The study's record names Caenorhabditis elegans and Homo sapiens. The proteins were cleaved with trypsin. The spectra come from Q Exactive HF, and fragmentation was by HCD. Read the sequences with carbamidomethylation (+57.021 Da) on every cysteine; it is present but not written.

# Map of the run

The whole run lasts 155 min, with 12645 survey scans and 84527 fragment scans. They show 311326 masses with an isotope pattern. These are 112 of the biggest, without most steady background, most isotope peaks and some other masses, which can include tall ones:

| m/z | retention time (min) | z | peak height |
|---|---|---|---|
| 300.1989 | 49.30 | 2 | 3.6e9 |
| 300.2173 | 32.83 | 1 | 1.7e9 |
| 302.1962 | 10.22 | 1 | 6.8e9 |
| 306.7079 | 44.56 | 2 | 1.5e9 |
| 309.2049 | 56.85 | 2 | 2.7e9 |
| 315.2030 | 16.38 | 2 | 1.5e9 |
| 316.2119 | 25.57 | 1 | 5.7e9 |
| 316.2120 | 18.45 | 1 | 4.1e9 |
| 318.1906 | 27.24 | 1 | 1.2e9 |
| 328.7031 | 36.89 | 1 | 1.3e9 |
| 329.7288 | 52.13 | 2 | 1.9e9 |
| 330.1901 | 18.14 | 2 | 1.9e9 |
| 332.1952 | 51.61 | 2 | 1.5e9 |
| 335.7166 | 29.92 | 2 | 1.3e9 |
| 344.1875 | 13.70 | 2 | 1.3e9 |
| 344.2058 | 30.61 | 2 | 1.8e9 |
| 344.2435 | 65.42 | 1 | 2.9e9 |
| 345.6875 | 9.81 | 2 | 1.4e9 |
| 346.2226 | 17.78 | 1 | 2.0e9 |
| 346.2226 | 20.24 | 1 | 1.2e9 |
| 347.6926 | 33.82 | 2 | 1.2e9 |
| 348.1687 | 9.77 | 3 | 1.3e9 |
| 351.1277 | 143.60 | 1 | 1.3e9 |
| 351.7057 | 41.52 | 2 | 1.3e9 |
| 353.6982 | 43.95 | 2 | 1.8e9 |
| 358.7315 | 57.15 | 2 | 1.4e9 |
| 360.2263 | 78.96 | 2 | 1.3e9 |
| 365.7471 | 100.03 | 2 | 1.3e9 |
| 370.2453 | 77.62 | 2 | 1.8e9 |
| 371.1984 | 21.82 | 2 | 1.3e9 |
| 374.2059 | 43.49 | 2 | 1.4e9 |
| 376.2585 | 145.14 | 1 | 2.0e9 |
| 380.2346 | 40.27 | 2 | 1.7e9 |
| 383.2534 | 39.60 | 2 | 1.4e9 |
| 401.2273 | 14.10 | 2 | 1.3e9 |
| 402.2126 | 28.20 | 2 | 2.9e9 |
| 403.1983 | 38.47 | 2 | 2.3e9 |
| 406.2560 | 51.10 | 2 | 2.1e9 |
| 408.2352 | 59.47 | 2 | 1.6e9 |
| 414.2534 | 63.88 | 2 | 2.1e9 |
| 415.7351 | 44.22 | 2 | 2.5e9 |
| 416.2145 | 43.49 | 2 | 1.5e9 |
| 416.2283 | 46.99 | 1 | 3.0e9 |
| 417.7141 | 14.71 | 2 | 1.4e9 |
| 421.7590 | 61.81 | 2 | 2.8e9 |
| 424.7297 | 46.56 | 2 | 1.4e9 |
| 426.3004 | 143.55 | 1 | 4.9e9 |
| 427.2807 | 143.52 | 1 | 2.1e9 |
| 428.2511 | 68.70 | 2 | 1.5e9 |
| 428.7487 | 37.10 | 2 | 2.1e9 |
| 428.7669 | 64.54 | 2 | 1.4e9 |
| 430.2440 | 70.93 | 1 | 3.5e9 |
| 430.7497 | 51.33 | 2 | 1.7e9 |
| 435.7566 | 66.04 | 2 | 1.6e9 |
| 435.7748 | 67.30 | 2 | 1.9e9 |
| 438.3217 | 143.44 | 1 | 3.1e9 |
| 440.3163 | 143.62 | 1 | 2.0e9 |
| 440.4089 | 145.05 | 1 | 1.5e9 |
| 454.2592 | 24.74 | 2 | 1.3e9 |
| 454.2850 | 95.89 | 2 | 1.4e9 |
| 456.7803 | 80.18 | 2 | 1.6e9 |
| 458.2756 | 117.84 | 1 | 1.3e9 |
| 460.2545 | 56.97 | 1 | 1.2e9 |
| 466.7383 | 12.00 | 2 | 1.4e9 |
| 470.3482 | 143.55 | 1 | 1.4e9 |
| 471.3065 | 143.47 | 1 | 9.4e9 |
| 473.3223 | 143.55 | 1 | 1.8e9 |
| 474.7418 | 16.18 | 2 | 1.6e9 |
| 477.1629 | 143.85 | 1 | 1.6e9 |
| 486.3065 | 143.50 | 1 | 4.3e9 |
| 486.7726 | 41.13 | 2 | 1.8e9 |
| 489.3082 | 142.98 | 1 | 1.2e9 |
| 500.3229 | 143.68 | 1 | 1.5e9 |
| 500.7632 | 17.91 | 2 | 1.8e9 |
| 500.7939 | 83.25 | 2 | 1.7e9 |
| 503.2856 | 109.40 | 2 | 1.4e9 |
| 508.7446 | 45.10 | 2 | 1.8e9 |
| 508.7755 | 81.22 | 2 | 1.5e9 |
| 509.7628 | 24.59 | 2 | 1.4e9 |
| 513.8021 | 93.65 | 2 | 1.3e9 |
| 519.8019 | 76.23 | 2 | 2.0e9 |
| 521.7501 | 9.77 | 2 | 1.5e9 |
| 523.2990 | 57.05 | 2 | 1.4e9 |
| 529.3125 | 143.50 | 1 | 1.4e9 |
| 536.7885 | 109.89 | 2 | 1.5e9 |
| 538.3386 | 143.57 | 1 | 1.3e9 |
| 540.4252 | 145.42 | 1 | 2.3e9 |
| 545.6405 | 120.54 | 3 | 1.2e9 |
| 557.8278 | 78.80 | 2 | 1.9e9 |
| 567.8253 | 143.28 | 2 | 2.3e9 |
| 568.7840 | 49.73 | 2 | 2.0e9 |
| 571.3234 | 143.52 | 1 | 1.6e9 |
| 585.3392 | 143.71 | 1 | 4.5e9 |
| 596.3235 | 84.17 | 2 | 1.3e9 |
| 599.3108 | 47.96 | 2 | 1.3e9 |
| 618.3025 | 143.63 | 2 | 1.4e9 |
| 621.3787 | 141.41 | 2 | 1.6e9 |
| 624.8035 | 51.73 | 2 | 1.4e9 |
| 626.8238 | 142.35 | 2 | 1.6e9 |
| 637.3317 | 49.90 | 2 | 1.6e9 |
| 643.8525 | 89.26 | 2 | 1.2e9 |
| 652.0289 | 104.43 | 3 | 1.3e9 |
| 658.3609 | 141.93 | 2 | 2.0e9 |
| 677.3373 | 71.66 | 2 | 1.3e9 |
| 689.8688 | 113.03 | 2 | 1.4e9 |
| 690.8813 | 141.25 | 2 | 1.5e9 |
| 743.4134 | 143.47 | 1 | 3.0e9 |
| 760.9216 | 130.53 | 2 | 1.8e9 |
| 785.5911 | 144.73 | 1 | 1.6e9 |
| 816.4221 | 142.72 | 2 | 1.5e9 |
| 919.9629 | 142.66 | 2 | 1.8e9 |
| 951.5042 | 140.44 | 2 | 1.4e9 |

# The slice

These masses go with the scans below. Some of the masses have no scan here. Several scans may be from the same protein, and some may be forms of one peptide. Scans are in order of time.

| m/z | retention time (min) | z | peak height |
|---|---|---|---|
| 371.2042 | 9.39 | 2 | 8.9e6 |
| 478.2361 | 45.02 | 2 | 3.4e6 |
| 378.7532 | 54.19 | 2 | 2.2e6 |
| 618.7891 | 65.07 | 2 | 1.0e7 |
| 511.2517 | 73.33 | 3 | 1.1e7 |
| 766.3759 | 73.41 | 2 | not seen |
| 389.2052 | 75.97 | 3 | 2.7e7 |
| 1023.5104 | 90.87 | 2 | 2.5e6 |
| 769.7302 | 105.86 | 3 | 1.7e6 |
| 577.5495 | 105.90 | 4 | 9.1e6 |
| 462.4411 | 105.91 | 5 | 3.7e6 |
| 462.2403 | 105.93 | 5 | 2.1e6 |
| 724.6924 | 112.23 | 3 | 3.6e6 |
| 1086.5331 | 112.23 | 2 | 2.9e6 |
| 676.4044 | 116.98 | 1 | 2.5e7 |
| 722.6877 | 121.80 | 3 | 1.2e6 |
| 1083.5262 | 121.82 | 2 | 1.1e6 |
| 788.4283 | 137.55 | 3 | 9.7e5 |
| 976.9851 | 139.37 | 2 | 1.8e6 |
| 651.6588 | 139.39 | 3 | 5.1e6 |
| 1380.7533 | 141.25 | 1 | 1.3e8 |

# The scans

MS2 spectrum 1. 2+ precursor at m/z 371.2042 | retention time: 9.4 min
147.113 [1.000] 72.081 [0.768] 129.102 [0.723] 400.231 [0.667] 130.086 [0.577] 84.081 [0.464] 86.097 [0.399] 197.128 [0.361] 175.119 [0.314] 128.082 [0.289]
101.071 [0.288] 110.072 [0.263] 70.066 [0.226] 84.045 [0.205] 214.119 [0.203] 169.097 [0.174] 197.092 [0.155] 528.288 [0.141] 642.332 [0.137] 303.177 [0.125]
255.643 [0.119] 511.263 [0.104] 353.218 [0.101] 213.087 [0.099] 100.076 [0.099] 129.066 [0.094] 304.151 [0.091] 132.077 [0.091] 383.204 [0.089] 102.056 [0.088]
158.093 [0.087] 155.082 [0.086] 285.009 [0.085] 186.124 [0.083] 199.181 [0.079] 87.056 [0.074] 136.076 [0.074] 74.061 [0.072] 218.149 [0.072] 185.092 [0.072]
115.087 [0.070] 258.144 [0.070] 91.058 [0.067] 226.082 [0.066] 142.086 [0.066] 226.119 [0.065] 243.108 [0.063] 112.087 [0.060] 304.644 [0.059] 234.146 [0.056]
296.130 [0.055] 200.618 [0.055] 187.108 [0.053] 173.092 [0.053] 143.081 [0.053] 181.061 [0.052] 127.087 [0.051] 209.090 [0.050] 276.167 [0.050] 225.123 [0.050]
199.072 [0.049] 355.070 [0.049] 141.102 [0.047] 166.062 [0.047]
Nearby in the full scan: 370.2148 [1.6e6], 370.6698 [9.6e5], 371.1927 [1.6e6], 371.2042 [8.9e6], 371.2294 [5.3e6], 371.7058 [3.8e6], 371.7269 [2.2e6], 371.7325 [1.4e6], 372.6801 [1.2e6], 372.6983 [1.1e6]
Match: VNQPGAR
P(correct): 99%
Explained peaks:
70.066 imm. P
72.081 imm. V
84.045 imm. Q-NH3
87.056 imm. N
101.071 imm. Q
112.087 imm. R-NH3
158.093 y(1)-NH3
175.119 y(1)
186.124 a(2)
197.092 b(2)-NH3
200.618 y(4)²⁺
214.119 b(2)
226.119 int PGA
303.177 y(3)
383.204 y(4)-NH3
400.231 y(4)
511.263 y(5)-NH3
528.288 y(5)
642.332 y(6)

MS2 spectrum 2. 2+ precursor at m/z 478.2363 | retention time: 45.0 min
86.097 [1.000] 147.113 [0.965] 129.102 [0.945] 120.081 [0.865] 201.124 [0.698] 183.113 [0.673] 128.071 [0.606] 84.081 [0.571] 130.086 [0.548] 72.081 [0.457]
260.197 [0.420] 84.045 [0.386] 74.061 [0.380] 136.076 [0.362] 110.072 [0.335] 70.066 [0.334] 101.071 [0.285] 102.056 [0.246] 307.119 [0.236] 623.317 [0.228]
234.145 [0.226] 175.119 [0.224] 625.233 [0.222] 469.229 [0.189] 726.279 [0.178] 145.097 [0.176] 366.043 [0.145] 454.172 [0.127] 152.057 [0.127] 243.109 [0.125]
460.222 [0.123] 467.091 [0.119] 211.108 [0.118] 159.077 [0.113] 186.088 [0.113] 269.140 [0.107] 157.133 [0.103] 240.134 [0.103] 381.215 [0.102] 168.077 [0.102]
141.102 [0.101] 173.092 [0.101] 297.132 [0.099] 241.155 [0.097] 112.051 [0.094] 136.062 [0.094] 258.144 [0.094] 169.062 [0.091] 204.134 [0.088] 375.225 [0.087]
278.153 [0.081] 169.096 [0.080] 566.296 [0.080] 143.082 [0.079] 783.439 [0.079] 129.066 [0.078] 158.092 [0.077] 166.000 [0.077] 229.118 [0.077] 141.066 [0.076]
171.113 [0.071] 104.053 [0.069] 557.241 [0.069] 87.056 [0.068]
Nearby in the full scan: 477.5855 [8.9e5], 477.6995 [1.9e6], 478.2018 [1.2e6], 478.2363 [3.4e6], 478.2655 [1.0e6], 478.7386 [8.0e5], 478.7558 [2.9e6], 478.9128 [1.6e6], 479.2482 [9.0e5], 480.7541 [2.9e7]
Match: QGFGGQFSK
P(correct): 90%
Explained peaks:
84.045 imm. Q-NH3
84.081 imm. K-NH3
101.071 a(1)
120.081 imm. F
129.102 y(1)-H2O
130.086 y(1)-NH3
147.113 y(1)
158.092 a(2)
168.077 b(2)-H2O
169.062 b(2)-NH3
186.088 b(2)
234.145 y(2)
243.109 int GGQ
381.215 y(3)
469.229 parent-H2O²⁺
557.241 b(6)-H2O
566.296 y(5)
623.317 y(6)

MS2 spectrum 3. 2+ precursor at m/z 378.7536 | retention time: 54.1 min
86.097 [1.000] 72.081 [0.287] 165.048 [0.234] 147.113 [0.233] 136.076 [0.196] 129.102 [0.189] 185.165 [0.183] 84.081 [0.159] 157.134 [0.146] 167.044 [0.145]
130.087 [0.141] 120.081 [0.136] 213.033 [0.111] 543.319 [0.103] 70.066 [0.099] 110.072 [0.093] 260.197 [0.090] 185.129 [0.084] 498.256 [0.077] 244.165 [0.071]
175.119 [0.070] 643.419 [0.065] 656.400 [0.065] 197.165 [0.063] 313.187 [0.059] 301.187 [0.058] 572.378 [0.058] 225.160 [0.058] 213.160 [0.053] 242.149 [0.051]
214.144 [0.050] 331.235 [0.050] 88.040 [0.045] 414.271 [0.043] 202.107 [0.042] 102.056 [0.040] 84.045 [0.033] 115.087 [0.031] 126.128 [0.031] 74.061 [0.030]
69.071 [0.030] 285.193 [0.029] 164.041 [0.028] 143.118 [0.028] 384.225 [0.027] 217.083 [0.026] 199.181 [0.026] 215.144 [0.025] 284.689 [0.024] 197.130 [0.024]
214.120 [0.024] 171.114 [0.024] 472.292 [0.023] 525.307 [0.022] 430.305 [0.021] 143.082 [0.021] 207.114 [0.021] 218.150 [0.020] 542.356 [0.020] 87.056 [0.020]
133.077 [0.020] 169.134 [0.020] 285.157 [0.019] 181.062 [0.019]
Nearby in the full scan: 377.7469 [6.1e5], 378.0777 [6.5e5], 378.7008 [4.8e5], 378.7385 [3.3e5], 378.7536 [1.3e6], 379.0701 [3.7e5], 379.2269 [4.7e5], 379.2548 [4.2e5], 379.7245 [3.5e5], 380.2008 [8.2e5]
Match: IAAAVALK
P(correct): 95%
Explained peaks:
72.081 imm. V
84.081 imm. K-NH3
86.097 imm. L/I
115.087 int AA-CO
129.102 y(1)-H2O
130.087 y(1)-NH3
143.082 int AA
143.118 int AV-CO
147.113 y(1)
157.134 a(2)
171.114 int AV
185.129 b(2)
214.120 int AAA
242.149 int AAV
260.197 y(2)
313.187 int AAAV
331.235 y(3)
430.305 y(4)
572.378 y(6)
643.419 y(7)

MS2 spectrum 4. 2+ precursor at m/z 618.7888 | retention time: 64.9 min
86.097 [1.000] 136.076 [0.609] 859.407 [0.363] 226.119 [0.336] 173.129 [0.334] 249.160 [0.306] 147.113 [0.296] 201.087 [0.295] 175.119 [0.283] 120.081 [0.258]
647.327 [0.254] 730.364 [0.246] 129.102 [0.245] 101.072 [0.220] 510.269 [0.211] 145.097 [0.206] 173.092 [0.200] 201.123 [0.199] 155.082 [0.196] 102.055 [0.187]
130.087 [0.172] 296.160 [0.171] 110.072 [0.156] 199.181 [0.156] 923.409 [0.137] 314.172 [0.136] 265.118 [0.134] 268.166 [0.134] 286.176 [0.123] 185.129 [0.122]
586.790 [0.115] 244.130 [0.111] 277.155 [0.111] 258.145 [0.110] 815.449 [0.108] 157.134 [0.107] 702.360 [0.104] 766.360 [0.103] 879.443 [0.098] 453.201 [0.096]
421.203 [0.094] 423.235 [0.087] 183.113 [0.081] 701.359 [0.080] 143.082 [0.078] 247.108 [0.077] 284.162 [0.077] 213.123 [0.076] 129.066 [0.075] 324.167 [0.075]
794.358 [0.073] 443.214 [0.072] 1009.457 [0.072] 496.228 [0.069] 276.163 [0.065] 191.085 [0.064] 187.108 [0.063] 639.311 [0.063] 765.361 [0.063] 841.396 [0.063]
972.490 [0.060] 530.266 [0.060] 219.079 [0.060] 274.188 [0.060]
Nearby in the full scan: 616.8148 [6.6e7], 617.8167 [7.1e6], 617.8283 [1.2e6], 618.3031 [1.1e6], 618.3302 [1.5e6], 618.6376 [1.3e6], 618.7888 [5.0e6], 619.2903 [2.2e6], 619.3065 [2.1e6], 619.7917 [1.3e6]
Match: [Acetyl]-ASIEM[Oxidation]HSFTR
P(correct): 99%
Explained peaks:
86.097 imm. L/I
102.055 imm. E
110.072 imm. H
120.081 imm. F
173.092 a(2)
175.119 y(1)
201.087 b(2)
286.176 a(3)
296.160 b(3)-H2O
314.172 b(3)
324.167 y(5)²⁺
423.235 y(3)
443.214 b(4)
453.201 y(7)-H2O²⁺
510.269 y(4)
586.790 parent-CH4SO²⁺
647.327 y(5)
730.364 y(6)-CH4SO
794.358 y(6)
859.407 y(7)-CH4SO
923.409 y(7)
972.490 y(8)-CH4SO

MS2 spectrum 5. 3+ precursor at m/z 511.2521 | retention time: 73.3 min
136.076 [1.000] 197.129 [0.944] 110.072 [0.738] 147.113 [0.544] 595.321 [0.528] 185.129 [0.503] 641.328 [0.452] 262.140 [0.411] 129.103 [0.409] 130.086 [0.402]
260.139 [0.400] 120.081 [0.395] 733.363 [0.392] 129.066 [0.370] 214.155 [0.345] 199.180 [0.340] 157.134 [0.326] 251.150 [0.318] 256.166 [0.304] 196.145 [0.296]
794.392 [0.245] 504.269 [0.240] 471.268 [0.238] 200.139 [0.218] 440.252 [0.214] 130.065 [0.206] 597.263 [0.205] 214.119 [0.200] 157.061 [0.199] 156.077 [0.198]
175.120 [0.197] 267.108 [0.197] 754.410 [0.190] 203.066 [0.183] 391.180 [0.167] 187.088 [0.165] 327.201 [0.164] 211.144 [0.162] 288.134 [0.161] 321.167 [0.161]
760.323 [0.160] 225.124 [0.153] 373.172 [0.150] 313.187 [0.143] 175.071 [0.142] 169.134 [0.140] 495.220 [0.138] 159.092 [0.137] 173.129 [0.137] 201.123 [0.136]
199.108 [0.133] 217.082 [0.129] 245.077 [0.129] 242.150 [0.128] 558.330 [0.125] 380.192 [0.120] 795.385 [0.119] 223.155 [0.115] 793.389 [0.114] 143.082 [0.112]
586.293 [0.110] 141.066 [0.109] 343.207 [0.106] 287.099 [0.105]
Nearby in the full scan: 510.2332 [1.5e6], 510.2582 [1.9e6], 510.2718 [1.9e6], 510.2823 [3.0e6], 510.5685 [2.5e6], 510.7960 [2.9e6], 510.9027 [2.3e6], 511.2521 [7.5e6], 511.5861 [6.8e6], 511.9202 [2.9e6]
Match: QLSDGNYIHLEDK
P(correct): 99%
Explained peaks:
110.072 imm. H
129.103 y(1)-H2O
130.086 y(1)-NH3
136.076 imm. Y
147.113 y(1)
187.088 y(3)-H2O²⁺
214.155 a(2)
225.124 b(2)-NH3
242.150 b(2)
262.140 y(2)
287.099 int DGN
321.167 y(5)²⁺
373.172 y(3)-H2O
380.192 int HLE
391.180 y(3)
495.220 int HLED
504.269 y(4)
597.263 b(6)-H2O
641.328 y(5)
754.410 y(6)
760.323 b(7)-H2O

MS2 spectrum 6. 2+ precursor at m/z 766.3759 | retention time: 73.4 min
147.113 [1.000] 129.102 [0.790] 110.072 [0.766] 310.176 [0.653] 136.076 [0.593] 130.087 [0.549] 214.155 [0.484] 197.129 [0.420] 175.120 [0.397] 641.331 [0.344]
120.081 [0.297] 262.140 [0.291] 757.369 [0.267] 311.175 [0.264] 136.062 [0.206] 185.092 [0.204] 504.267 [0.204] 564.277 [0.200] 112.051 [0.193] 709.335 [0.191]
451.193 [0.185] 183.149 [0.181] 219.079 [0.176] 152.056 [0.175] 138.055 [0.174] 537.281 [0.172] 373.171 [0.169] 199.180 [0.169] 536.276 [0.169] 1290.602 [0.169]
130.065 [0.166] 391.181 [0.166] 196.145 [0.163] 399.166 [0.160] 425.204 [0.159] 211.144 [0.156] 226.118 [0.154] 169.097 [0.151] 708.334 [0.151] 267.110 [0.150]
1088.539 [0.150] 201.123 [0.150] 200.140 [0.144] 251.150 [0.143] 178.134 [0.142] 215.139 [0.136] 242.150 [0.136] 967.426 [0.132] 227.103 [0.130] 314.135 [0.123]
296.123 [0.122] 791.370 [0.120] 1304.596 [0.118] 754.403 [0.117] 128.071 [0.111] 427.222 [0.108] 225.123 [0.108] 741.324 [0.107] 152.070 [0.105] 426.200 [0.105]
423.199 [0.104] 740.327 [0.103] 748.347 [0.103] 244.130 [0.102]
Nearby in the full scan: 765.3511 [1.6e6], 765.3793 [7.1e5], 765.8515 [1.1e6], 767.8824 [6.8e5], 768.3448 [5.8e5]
Same neutral mass as scan 5, in a different charge state and at about the same time. Recurring here: that scan's b(2), y(1), y(2), y(3), y(4) and y(5).
Match: QLSDGNYIHLEDK
P(correct): 99%
Explained peaks:
110.072 imm. H
129.102 y(1)-H2O
130.087 y(1)-NH3
136.076 imm. Y
147.113 y(1)
201.123 int LS
214.155 a(2)
225.123 b(2)-NH3
242.150 b(2)
244.130 y(2)-H2O
251.150 int IH
262.140 y(2)
311.175 b(3)-H2O
373.171 y(3)-H2O
391.181 y(3)
426.200 b(4)-H2O
504.267 y(4)
641.331 y(5)
757.369 parent-H2O²⁺
1088.539 y(9)
1290.602 y(11)

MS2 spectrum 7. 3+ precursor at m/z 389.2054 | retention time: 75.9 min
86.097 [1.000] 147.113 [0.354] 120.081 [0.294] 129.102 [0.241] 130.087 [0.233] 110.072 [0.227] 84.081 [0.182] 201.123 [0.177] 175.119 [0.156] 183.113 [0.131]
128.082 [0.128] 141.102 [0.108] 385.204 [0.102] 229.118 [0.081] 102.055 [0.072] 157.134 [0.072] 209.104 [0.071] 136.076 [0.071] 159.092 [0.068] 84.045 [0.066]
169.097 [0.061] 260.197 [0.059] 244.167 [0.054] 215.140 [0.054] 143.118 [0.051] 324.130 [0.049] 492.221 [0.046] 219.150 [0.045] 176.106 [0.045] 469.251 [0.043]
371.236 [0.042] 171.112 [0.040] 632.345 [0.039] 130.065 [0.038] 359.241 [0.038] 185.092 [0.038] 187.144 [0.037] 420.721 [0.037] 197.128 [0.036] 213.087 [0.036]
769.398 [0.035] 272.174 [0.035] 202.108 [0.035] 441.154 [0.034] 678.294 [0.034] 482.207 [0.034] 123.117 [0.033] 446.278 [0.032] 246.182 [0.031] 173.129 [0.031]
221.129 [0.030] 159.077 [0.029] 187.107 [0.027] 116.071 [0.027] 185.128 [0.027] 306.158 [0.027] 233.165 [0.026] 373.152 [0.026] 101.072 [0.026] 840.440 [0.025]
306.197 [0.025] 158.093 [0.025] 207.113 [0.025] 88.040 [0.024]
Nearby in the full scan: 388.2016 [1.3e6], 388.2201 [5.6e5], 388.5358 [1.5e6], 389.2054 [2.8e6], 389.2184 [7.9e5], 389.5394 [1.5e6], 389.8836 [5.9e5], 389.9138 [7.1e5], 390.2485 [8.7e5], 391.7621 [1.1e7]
Match: LDPAHADWIK
P(correct): 99%
Explained peaks:
84.081 imm. K-NH3
86.097 imm. L/I
88.040 imm. D
110.072 imm. H
129.102 y(1)-H2O
130.087 y(1)-NH3
141.102 int PA-CO
147.113 y(1)
159.092 imm. W
169.097 int PA
185.092 int DP-CO
201.123 a(2)
209.104 int AH
213.087 int DP
229.118 b(2)
260.197 y(2)
306.158 int PAH
324.130 int HAD
373.152 int ADW
385.204 y(6)²⁺
420.721 y(7)²⁺
446.278 y(3)
469.251 y(8)²⁺
492.221 int PAHAD
632.345 y(5)
769.398 y(6)
840.440 y(7)

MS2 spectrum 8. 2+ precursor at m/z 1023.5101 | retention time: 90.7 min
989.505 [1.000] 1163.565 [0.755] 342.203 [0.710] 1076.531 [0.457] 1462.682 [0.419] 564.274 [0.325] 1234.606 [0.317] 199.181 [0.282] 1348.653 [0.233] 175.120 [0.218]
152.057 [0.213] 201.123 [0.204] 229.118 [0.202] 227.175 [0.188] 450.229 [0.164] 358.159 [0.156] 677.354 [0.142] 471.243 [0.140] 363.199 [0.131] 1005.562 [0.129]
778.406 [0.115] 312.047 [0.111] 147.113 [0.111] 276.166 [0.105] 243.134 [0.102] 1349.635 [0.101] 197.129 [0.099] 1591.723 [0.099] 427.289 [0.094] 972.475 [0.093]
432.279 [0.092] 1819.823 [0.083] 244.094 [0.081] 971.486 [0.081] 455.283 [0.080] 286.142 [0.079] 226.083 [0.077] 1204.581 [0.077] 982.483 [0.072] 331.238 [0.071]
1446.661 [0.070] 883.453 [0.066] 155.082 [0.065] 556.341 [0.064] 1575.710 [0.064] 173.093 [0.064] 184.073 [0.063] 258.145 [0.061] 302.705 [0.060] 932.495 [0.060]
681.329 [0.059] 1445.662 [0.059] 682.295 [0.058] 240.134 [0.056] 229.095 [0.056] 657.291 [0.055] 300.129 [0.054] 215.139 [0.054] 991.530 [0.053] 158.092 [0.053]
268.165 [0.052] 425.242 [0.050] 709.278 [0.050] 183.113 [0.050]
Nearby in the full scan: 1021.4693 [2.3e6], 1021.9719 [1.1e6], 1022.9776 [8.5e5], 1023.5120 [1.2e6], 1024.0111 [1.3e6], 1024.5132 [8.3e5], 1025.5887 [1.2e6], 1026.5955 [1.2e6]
Match: LIDLENNASSPNTLNSSTR
P(correct): 99%
Explained peaks:
158.092 y(1)-NH3
175.120 y(1)
197.129 int TL-H2O
199.181 a(2)
201.123 int ID-CO
215.139 int TL
226.083 int EN-H2O
227.175 b(2)
229.095 int NN
229.118 int ID
243.134 int LE
244.094 int EN
276.166 y(2)
300.129 int NNA
342.203 b(3)
358.159 int DLE
363.199 y(3)
427.289 a(4)
450.229 y(4)
455.283 b(4)
471.243 int IDLE
564.274 y(5)
677.354 y(6)
778.406 y(7)
883.453 b(8)
971.486 y(9)-H2O
972.475 y(9)-NH3
989.505 y(9)
1076.531 y(10)
1163.565 y(11)
1234.606 y(12)
1348.653 y(13)
1445.662 y(14)-NH3
1446.661 y(14)-NH3+i
1462.682 y(14)
1591.723 y(15)
1819.823 y(17)

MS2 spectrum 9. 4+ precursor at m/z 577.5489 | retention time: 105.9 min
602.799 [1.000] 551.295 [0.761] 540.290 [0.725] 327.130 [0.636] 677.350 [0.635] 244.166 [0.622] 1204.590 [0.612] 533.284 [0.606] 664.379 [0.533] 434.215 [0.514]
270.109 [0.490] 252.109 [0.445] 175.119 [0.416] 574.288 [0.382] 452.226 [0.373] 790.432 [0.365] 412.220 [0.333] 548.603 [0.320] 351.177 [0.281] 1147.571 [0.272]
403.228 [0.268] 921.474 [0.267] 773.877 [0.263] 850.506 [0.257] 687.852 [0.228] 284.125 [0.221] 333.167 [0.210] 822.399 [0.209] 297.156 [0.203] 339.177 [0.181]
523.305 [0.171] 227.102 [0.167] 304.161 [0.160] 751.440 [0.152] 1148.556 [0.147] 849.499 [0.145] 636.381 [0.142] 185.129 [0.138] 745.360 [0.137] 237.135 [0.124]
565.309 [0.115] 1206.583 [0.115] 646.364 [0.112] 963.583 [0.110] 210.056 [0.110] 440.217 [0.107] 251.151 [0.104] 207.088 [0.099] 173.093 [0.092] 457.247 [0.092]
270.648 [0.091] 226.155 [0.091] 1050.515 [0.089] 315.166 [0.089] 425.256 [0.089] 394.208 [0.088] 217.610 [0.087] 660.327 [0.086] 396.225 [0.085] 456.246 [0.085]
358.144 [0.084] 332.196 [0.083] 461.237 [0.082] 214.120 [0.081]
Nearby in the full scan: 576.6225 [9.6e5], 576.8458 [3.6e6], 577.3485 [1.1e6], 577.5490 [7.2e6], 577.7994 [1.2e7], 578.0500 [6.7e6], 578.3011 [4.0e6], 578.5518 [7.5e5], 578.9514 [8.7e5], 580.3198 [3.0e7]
Match: HNVTVLPGDGIGPEMLHHVER
P(correct): 99%
Explained peaks:
175.119 y(1)
214.120 int NV
217.610 b(4)-H2O²⁺
227.102 int PE
237.135 int HV
251.151 int LH
252.109 b(2)
270.109 int PGD
270.648 y(4)²⁺
284.125 int GPE
297.156 int NVT-H2O
304.161 y(2)
315.166 int NVT
327.130 int PGDG
333.167 b(3)-H2O
339.177 y(5)²⁺
351.177 b(3)
358.144 int PEM
403.228 y(3)
434.215 b(4)-H2O
440.217 int PGDGI
452.226 b(4)
461.237 y(7)²⁺
533.284 b(5)-H2O
540.290 y(4)
548.603 y(15)³⁺
551.295 b(5)
574.288 y(9)²⁺
602.799 y(10)²⁺
636.381 a(6)
646.364 b(6)-H2O
660.327 y(5)-NH3
664.379 b(6)
677.350 y(5)
687.852 y(12)²⁺
745.360 y(13)²⁺
773.877 y(14)²⁺
790.432 y(6)
822.399 y(15)²⁺
921.474 y(7)
1050.515 y(8)
1147.571 y(9)
1204.590 y(10)

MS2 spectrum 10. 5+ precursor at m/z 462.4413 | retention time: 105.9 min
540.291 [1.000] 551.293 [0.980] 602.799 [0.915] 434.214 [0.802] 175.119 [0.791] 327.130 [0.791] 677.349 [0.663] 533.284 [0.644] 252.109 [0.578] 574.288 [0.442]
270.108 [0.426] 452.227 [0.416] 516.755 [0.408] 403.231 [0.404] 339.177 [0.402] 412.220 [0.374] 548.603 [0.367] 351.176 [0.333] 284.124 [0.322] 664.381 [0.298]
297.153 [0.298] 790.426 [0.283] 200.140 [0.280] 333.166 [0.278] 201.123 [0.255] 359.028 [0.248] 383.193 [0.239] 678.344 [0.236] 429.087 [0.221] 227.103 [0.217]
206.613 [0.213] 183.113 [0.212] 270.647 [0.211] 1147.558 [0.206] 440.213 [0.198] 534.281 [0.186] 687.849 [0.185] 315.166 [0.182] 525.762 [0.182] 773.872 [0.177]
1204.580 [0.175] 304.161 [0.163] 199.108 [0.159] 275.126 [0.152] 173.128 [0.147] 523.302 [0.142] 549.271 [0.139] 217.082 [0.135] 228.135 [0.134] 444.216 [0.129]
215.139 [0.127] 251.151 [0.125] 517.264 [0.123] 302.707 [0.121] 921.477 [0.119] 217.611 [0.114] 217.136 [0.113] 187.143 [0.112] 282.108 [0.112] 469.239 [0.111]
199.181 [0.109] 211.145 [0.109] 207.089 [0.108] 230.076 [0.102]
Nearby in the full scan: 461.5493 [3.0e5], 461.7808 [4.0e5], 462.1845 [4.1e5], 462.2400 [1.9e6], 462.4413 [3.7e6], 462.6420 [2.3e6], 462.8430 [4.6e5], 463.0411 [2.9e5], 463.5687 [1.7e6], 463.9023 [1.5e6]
Match: HNVTVLPGDGIGPEMLHHVER isolated at M+1
P(correct): 99%
Explained peaks:
173.128 int VT-CO
175.119 y(1)
183.113 int VT-H2O
199.108 int PE-CO
201.123 int VT
211.145 int LP
217.611 b(4)-H2O²⁺
227.103 int PE
228.135 int GIG
230.076 int GDG
251.151 int LH
252.109 b(2)
270.108 int PGD
270.647 y(4)²⁺
275.126 int HH
284.124 int GPE
297.153 int NVT-H2O
304.161 y(2)
315.166 int NVT
327.130 int PGDG
333.166 b(3)-H2O
339.177 y(5)²⁺
351.176 b(3)
383.193 y(9)³⁺
403.231 y(3)
434.214 b(4)-H2O
440.213 int PGDGI
452.227 b(4)
516.755 y(8)-H2O²⁺
523.302 a(5)
525.762 y(8)²⁺
533.284 b(5)-H2O
540.291 y(4)
548.603 y(15)³⁺
551.293 b(5)
574.288 y(9)²⁺
602.799 y(10)²⁺
664.381 b(6)
677.349 y(5)
687.849 y(12)²⁺
773.872 y(14)²⁺
790.426 y(6)
921.477 y(7)
1147.558 y(9)
1204.580 y(10)

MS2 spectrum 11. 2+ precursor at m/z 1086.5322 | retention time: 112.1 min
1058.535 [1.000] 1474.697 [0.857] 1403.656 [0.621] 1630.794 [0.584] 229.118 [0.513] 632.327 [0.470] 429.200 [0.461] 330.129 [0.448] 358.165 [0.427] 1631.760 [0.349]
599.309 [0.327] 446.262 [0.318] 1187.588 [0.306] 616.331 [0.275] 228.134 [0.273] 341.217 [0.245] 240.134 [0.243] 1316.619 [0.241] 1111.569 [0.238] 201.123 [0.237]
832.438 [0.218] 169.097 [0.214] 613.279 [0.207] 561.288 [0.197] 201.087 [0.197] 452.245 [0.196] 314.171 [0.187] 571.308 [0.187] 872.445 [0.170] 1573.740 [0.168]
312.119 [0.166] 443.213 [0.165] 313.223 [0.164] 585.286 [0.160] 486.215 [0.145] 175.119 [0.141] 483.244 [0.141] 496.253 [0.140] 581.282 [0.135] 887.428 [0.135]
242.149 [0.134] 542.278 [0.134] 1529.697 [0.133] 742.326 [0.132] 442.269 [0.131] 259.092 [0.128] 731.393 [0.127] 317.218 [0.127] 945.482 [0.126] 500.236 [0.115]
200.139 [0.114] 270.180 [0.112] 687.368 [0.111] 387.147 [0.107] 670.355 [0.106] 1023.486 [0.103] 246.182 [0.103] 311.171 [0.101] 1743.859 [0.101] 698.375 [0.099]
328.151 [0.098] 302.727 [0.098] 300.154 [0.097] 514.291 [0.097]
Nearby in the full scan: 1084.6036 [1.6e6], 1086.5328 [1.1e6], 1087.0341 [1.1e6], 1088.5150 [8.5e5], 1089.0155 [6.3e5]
Match: VEEALGVASEEPETVADEAVK
P(correct): 99%
Explained peaks:
201.087 int EA
201.123 a(2)
228.134 int GVA
229.118 b(2)
242.149 int ALG
246.182 y(2)
259.092 int EE
270.180 int LGV
300.154 int EAV
312.119 int EEA-H2O
314.171 int EAL
317.218 y(3)
328.151 int PET
330.129 int EEA
341.217 int ALGV
358.165 b(3)
429.200 b(4)
443.213 int EEAL
446.262 y(4)
514.291 a(5)
542.278 b(5)
561.288 y(5)
571.308 a(6)
581.282 b(6)-H2O
585.286 y(11)-H2O²⁺
599.309 b(6)
632.327 y(6)
698.375 b(7)
731.393 y(7)
832.438 y(8)
872.445 y(17)²⁺
1058.535 y(10)
1187.588 y(11)
1316.619 y(12)
1403.656 y(13)
1474.697 y(14)
1573.740 y(15)
1630.794 y(16)
1743.859 y(17)

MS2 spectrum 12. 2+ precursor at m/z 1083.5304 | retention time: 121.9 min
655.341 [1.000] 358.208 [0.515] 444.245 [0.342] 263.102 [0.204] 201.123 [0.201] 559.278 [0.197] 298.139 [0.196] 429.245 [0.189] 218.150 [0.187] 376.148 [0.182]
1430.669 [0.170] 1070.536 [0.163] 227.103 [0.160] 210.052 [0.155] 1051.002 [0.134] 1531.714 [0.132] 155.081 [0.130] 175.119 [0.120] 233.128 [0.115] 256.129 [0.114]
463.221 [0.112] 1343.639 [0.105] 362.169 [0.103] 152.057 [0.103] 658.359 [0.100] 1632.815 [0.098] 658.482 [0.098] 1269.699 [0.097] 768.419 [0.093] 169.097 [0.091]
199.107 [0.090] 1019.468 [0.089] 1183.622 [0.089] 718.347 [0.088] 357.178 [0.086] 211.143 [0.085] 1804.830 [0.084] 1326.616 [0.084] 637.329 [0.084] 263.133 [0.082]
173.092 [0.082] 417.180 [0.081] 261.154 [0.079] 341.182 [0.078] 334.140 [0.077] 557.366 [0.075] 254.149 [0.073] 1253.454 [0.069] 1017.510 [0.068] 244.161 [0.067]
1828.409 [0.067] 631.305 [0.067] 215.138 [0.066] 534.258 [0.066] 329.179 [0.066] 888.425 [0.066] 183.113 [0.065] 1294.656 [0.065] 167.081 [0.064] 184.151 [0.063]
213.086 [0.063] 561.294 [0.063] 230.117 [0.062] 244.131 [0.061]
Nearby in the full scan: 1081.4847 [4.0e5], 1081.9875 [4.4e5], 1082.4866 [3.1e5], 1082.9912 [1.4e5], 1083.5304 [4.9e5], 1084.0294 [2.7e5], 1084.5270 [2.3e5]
Match: FDVTATTSCISNTLPEAPNK
P(correct): 99%
Explained peaks:
155.081 int TA-H2O
169.097 int AP
173.092 int TA
183.113 int VT-H2O
199.107 int PE-CO
201.123 int VT
211.143 int LP
215.138 int TL
227.103 int PE
244.131 y(2)-NH3
261.154 y(2)
263.102 b(2)
298.139 int PEA
329.179 int NTL
341.182 y(3)-NH3
358.208 y(3)
362.169 b(3)
429.245 y(4)
463.221 b(4)
534.258 b(5)
637.329 y(6)-H2O
655.341 y(6)
718.347 b(7)-H2O
768.419 y(7)
1070.536 y(10)
1183.622 y(11)
1326.616 y(12)-NH3
1343.639 y(12)
1430.669 y(13)
1531.714 y(14)
1632.815 y(15)

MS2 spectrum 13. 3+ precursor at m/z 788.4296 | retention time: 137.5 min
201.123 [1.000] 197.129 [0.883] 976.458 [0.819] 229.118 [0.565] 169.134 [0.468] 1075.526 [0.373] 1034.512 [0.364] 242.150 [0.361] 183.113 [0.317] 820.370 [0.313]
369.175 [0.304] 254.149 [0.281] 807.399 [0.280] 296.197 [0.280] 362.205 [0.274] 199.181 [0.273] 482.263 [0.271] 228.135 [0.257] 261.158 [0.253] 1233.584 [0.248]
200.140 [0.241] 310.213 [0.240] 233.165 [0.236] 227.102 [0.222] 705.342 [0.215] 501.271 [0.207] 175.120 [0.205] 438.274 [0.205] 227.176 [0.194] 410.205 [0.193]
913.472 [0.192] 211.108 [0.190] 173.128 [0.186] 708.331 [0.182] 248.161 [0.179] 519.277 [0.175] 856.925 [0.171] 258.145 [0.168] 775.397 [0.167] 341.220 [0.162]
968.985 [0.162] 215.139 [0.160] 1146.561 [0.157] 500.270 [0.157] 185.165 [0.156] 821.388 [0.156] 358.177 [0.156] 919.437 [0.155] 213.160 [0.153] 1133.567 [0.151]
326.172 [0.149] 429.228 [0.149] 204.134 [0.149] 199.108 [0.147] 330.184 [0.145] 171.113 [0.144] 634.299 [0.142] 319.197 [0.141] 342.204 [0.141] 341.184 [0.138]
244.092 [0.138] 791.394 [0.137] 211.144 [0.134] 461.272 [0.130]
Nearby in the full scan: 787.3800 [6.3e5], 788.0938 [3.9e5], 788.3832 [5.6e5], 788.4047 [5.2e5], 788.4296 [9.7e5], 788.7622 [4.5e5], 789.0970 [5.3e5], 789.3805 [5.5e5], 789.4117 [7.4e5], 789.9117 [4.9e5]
Match: VPVLQLVGAGSAHVEDTVEVNTK isolated at M+1
P(correct): 90%
Explained peaks:
169.134 a(2)
197.129 b(2)
228.135 int VGA
248.161 y(2)
296.197 b(3)
310.213 int PVL
341.220 int VLQ
362.205 y(3)
438.274 int PVLQ
461.272 y(4)
807.399 y(16)²⁺
856.925 y(17)²⁺
913.472 y(18)²⁺
968.985 y(19)-NH3²⁺
1034.512 y(9)
1133.567 y(10)

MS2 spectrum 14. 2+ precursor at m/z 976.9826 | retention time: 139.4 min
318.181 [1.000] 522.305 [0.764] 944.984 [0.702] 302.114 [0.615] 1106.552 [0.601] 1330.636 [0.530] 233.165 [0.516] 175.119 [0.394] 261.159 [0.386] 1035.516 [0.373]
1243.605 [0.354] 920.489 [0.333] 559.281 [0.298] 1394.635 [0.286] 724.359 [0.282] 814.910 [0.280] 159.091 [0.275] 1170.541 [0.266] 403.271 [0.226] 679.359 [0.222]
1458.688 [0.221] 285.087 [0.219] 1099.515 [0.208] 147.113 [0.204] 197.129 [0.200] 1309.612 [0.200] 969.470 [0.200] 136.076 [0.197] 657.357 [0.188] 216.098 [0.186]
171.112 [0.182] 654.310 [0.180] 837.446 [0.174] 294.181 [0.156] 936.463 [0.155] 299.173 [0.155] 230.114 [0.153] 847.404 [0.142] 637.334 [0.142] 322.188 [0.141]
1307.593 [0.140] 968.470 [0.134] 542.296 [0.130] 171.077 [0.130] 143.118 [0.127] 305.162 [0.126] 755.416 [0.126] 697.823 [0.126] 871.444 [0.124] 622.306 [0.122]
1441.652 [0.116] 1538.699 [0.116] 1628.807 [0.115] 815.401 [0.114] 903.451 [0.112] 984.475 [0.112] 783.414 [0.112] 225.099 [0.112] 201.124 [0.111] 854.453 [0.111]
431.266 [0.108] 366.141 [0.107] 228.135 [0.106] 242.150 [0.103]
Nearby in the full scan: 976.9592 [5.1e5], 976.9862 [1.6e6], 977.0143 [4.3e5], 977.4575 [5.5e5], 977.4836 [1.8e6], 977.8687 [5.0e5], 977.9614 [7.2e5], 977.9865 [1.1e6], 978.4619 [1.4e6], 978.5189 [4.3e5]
Match: FLGLQSHADM[Oxidation]ISDSLFR
P(correct): 99%
Explained peaks:
143.118 int LG-CO
171.112 int LG
175.119 y(1)
201.124 int IS
216.098 int QS
225.099 int SH
233.165 a(2)
242.150 int LQ
261.159 b(2)
299.173 int GLQ
305.162 y(2)-NH3
318.181 b(3)
322.188 y(2)
403.271 a(4)
431.266 b(4)
522.305 y(4)
542.296 b(5)-NH3
622.306 y(11)-CH4SO²⁺
637.334 y(5)
654.310 y(11)²⁺
697.823 y(12)²⁺
724.359 y(6)
755.416 a(7)
783.414 b(7)
837.446 y(7)
854.453 b(8)
871.444 y(16)-CH4SO²⁺
903.451 y(16)²⁺
920.489 y(8)-CH4SO
944.984 parent-CH4SO²⁺
968.470 parent-NH3²⁺
969.470 b(9)
984.475 y(8)
1035.516 y(9)-CH4SO
1099.515 y(9)
1106.552 y(10)-CH4SO
1170.541 y(10)
1243.605 y(11)-CH4SO
1307.593 y(11)
1330.636 y(12)-CH4SO
1394.635 y(12)
1628.807 y(15)-CH4SO

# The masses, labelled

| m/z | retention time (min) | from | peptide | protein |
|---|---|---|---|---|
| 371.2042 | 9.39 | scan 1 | VNQPGAR | mrps-9 |
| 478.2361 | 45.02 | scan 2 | QGFGGQFSK | puf-11 |
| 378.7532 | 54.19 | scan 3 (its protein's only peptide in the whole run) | IAAAVALK | xpo-2 (rests on one peptide) |
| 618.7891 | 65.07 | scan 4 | [Acetyl]-ASIEM[Oxidation]HSFTR | ndrr-1 |
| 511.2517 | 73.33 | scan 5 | QLSDGNYIHLEDK | C14F11.4 |
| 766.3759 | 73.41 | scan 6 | QLSDGNYIHLEDK | C14F11.4 |
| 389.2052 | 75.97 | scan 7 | LDPAHADWIK | ndrr-1 |
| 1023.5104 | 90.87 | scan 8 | LIDLENNASSPNTLNSSTR | puf-11 |
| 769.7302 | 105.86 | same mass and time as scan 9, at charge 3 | HNVTVLPGDGIGPEMLHHVER | idhg-1 |
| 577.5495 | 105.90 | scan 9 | HNVTVLPGDGIGPEMLHHVER | idhg-1 |
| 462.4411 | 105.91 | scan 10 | HNVTVLPGDGIGPEMLHHVER isolated at M+1 | idhg-1 |
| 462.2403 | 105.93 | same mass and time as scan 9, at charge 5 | HNVTVLPGDGIGPEMLHHVER | idhg-1 |
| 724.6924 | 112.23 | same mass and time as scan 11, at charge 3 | VEEALGVASEEPETVADEAVK | nasp-2 |
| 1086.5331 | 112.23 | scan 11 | VEEALGVASEEPETVADEAVK | nasp-2 |
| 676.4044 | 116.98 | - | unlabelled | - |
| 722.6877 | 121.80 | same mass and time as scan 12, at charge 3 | FDVTATTSCISNTLPEAPNK | mrps-9 |
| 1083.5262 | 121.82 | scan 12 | FDVTATTSCISNTLPEAPNK | mrps-9 |
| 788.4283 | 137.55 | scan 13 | VPVLQLVGAGSAHVEDTVEVNTK isolated at M+1 | ndrr-1 |
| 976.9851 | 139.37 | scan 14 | FLGLQSHADM[Oxidation]ISDSLFR | idhg-1 |
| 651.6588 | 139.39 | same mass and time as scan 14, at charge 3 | FLGLQSHADM[Oxidation]ISDSLFR | idhg-1 |
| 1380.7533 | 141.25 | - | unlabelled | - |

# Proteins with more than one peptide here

- Scans 1 and 12: 2 peptides of Small ribosomal subunit protein uS9m (mrps-9, P34388). These scans cover residues 306-325 and 378-384 of its 392 residues.
- Scans 2 and 8: 2 peptides of PUM-HD domain-containing protein (puf-11, Q8IU00). These scans cover residues 71-79 and 99-117 of its 505 residues.
- Scans 4, 7 and 13: 3 peptides of Protein NDRG3 (ndrr-1, Q9U283). These scans cover residues 2-11 and 251-283 of its 343 residues.
- Scans 9, 10 and 14: 2 peptides of Isocitrate dehydrogenase [NAD] subunit, mitochondrial (idhg-1, Q20049). These scans cover residues 52-72 and 340-356 of its 396 residues.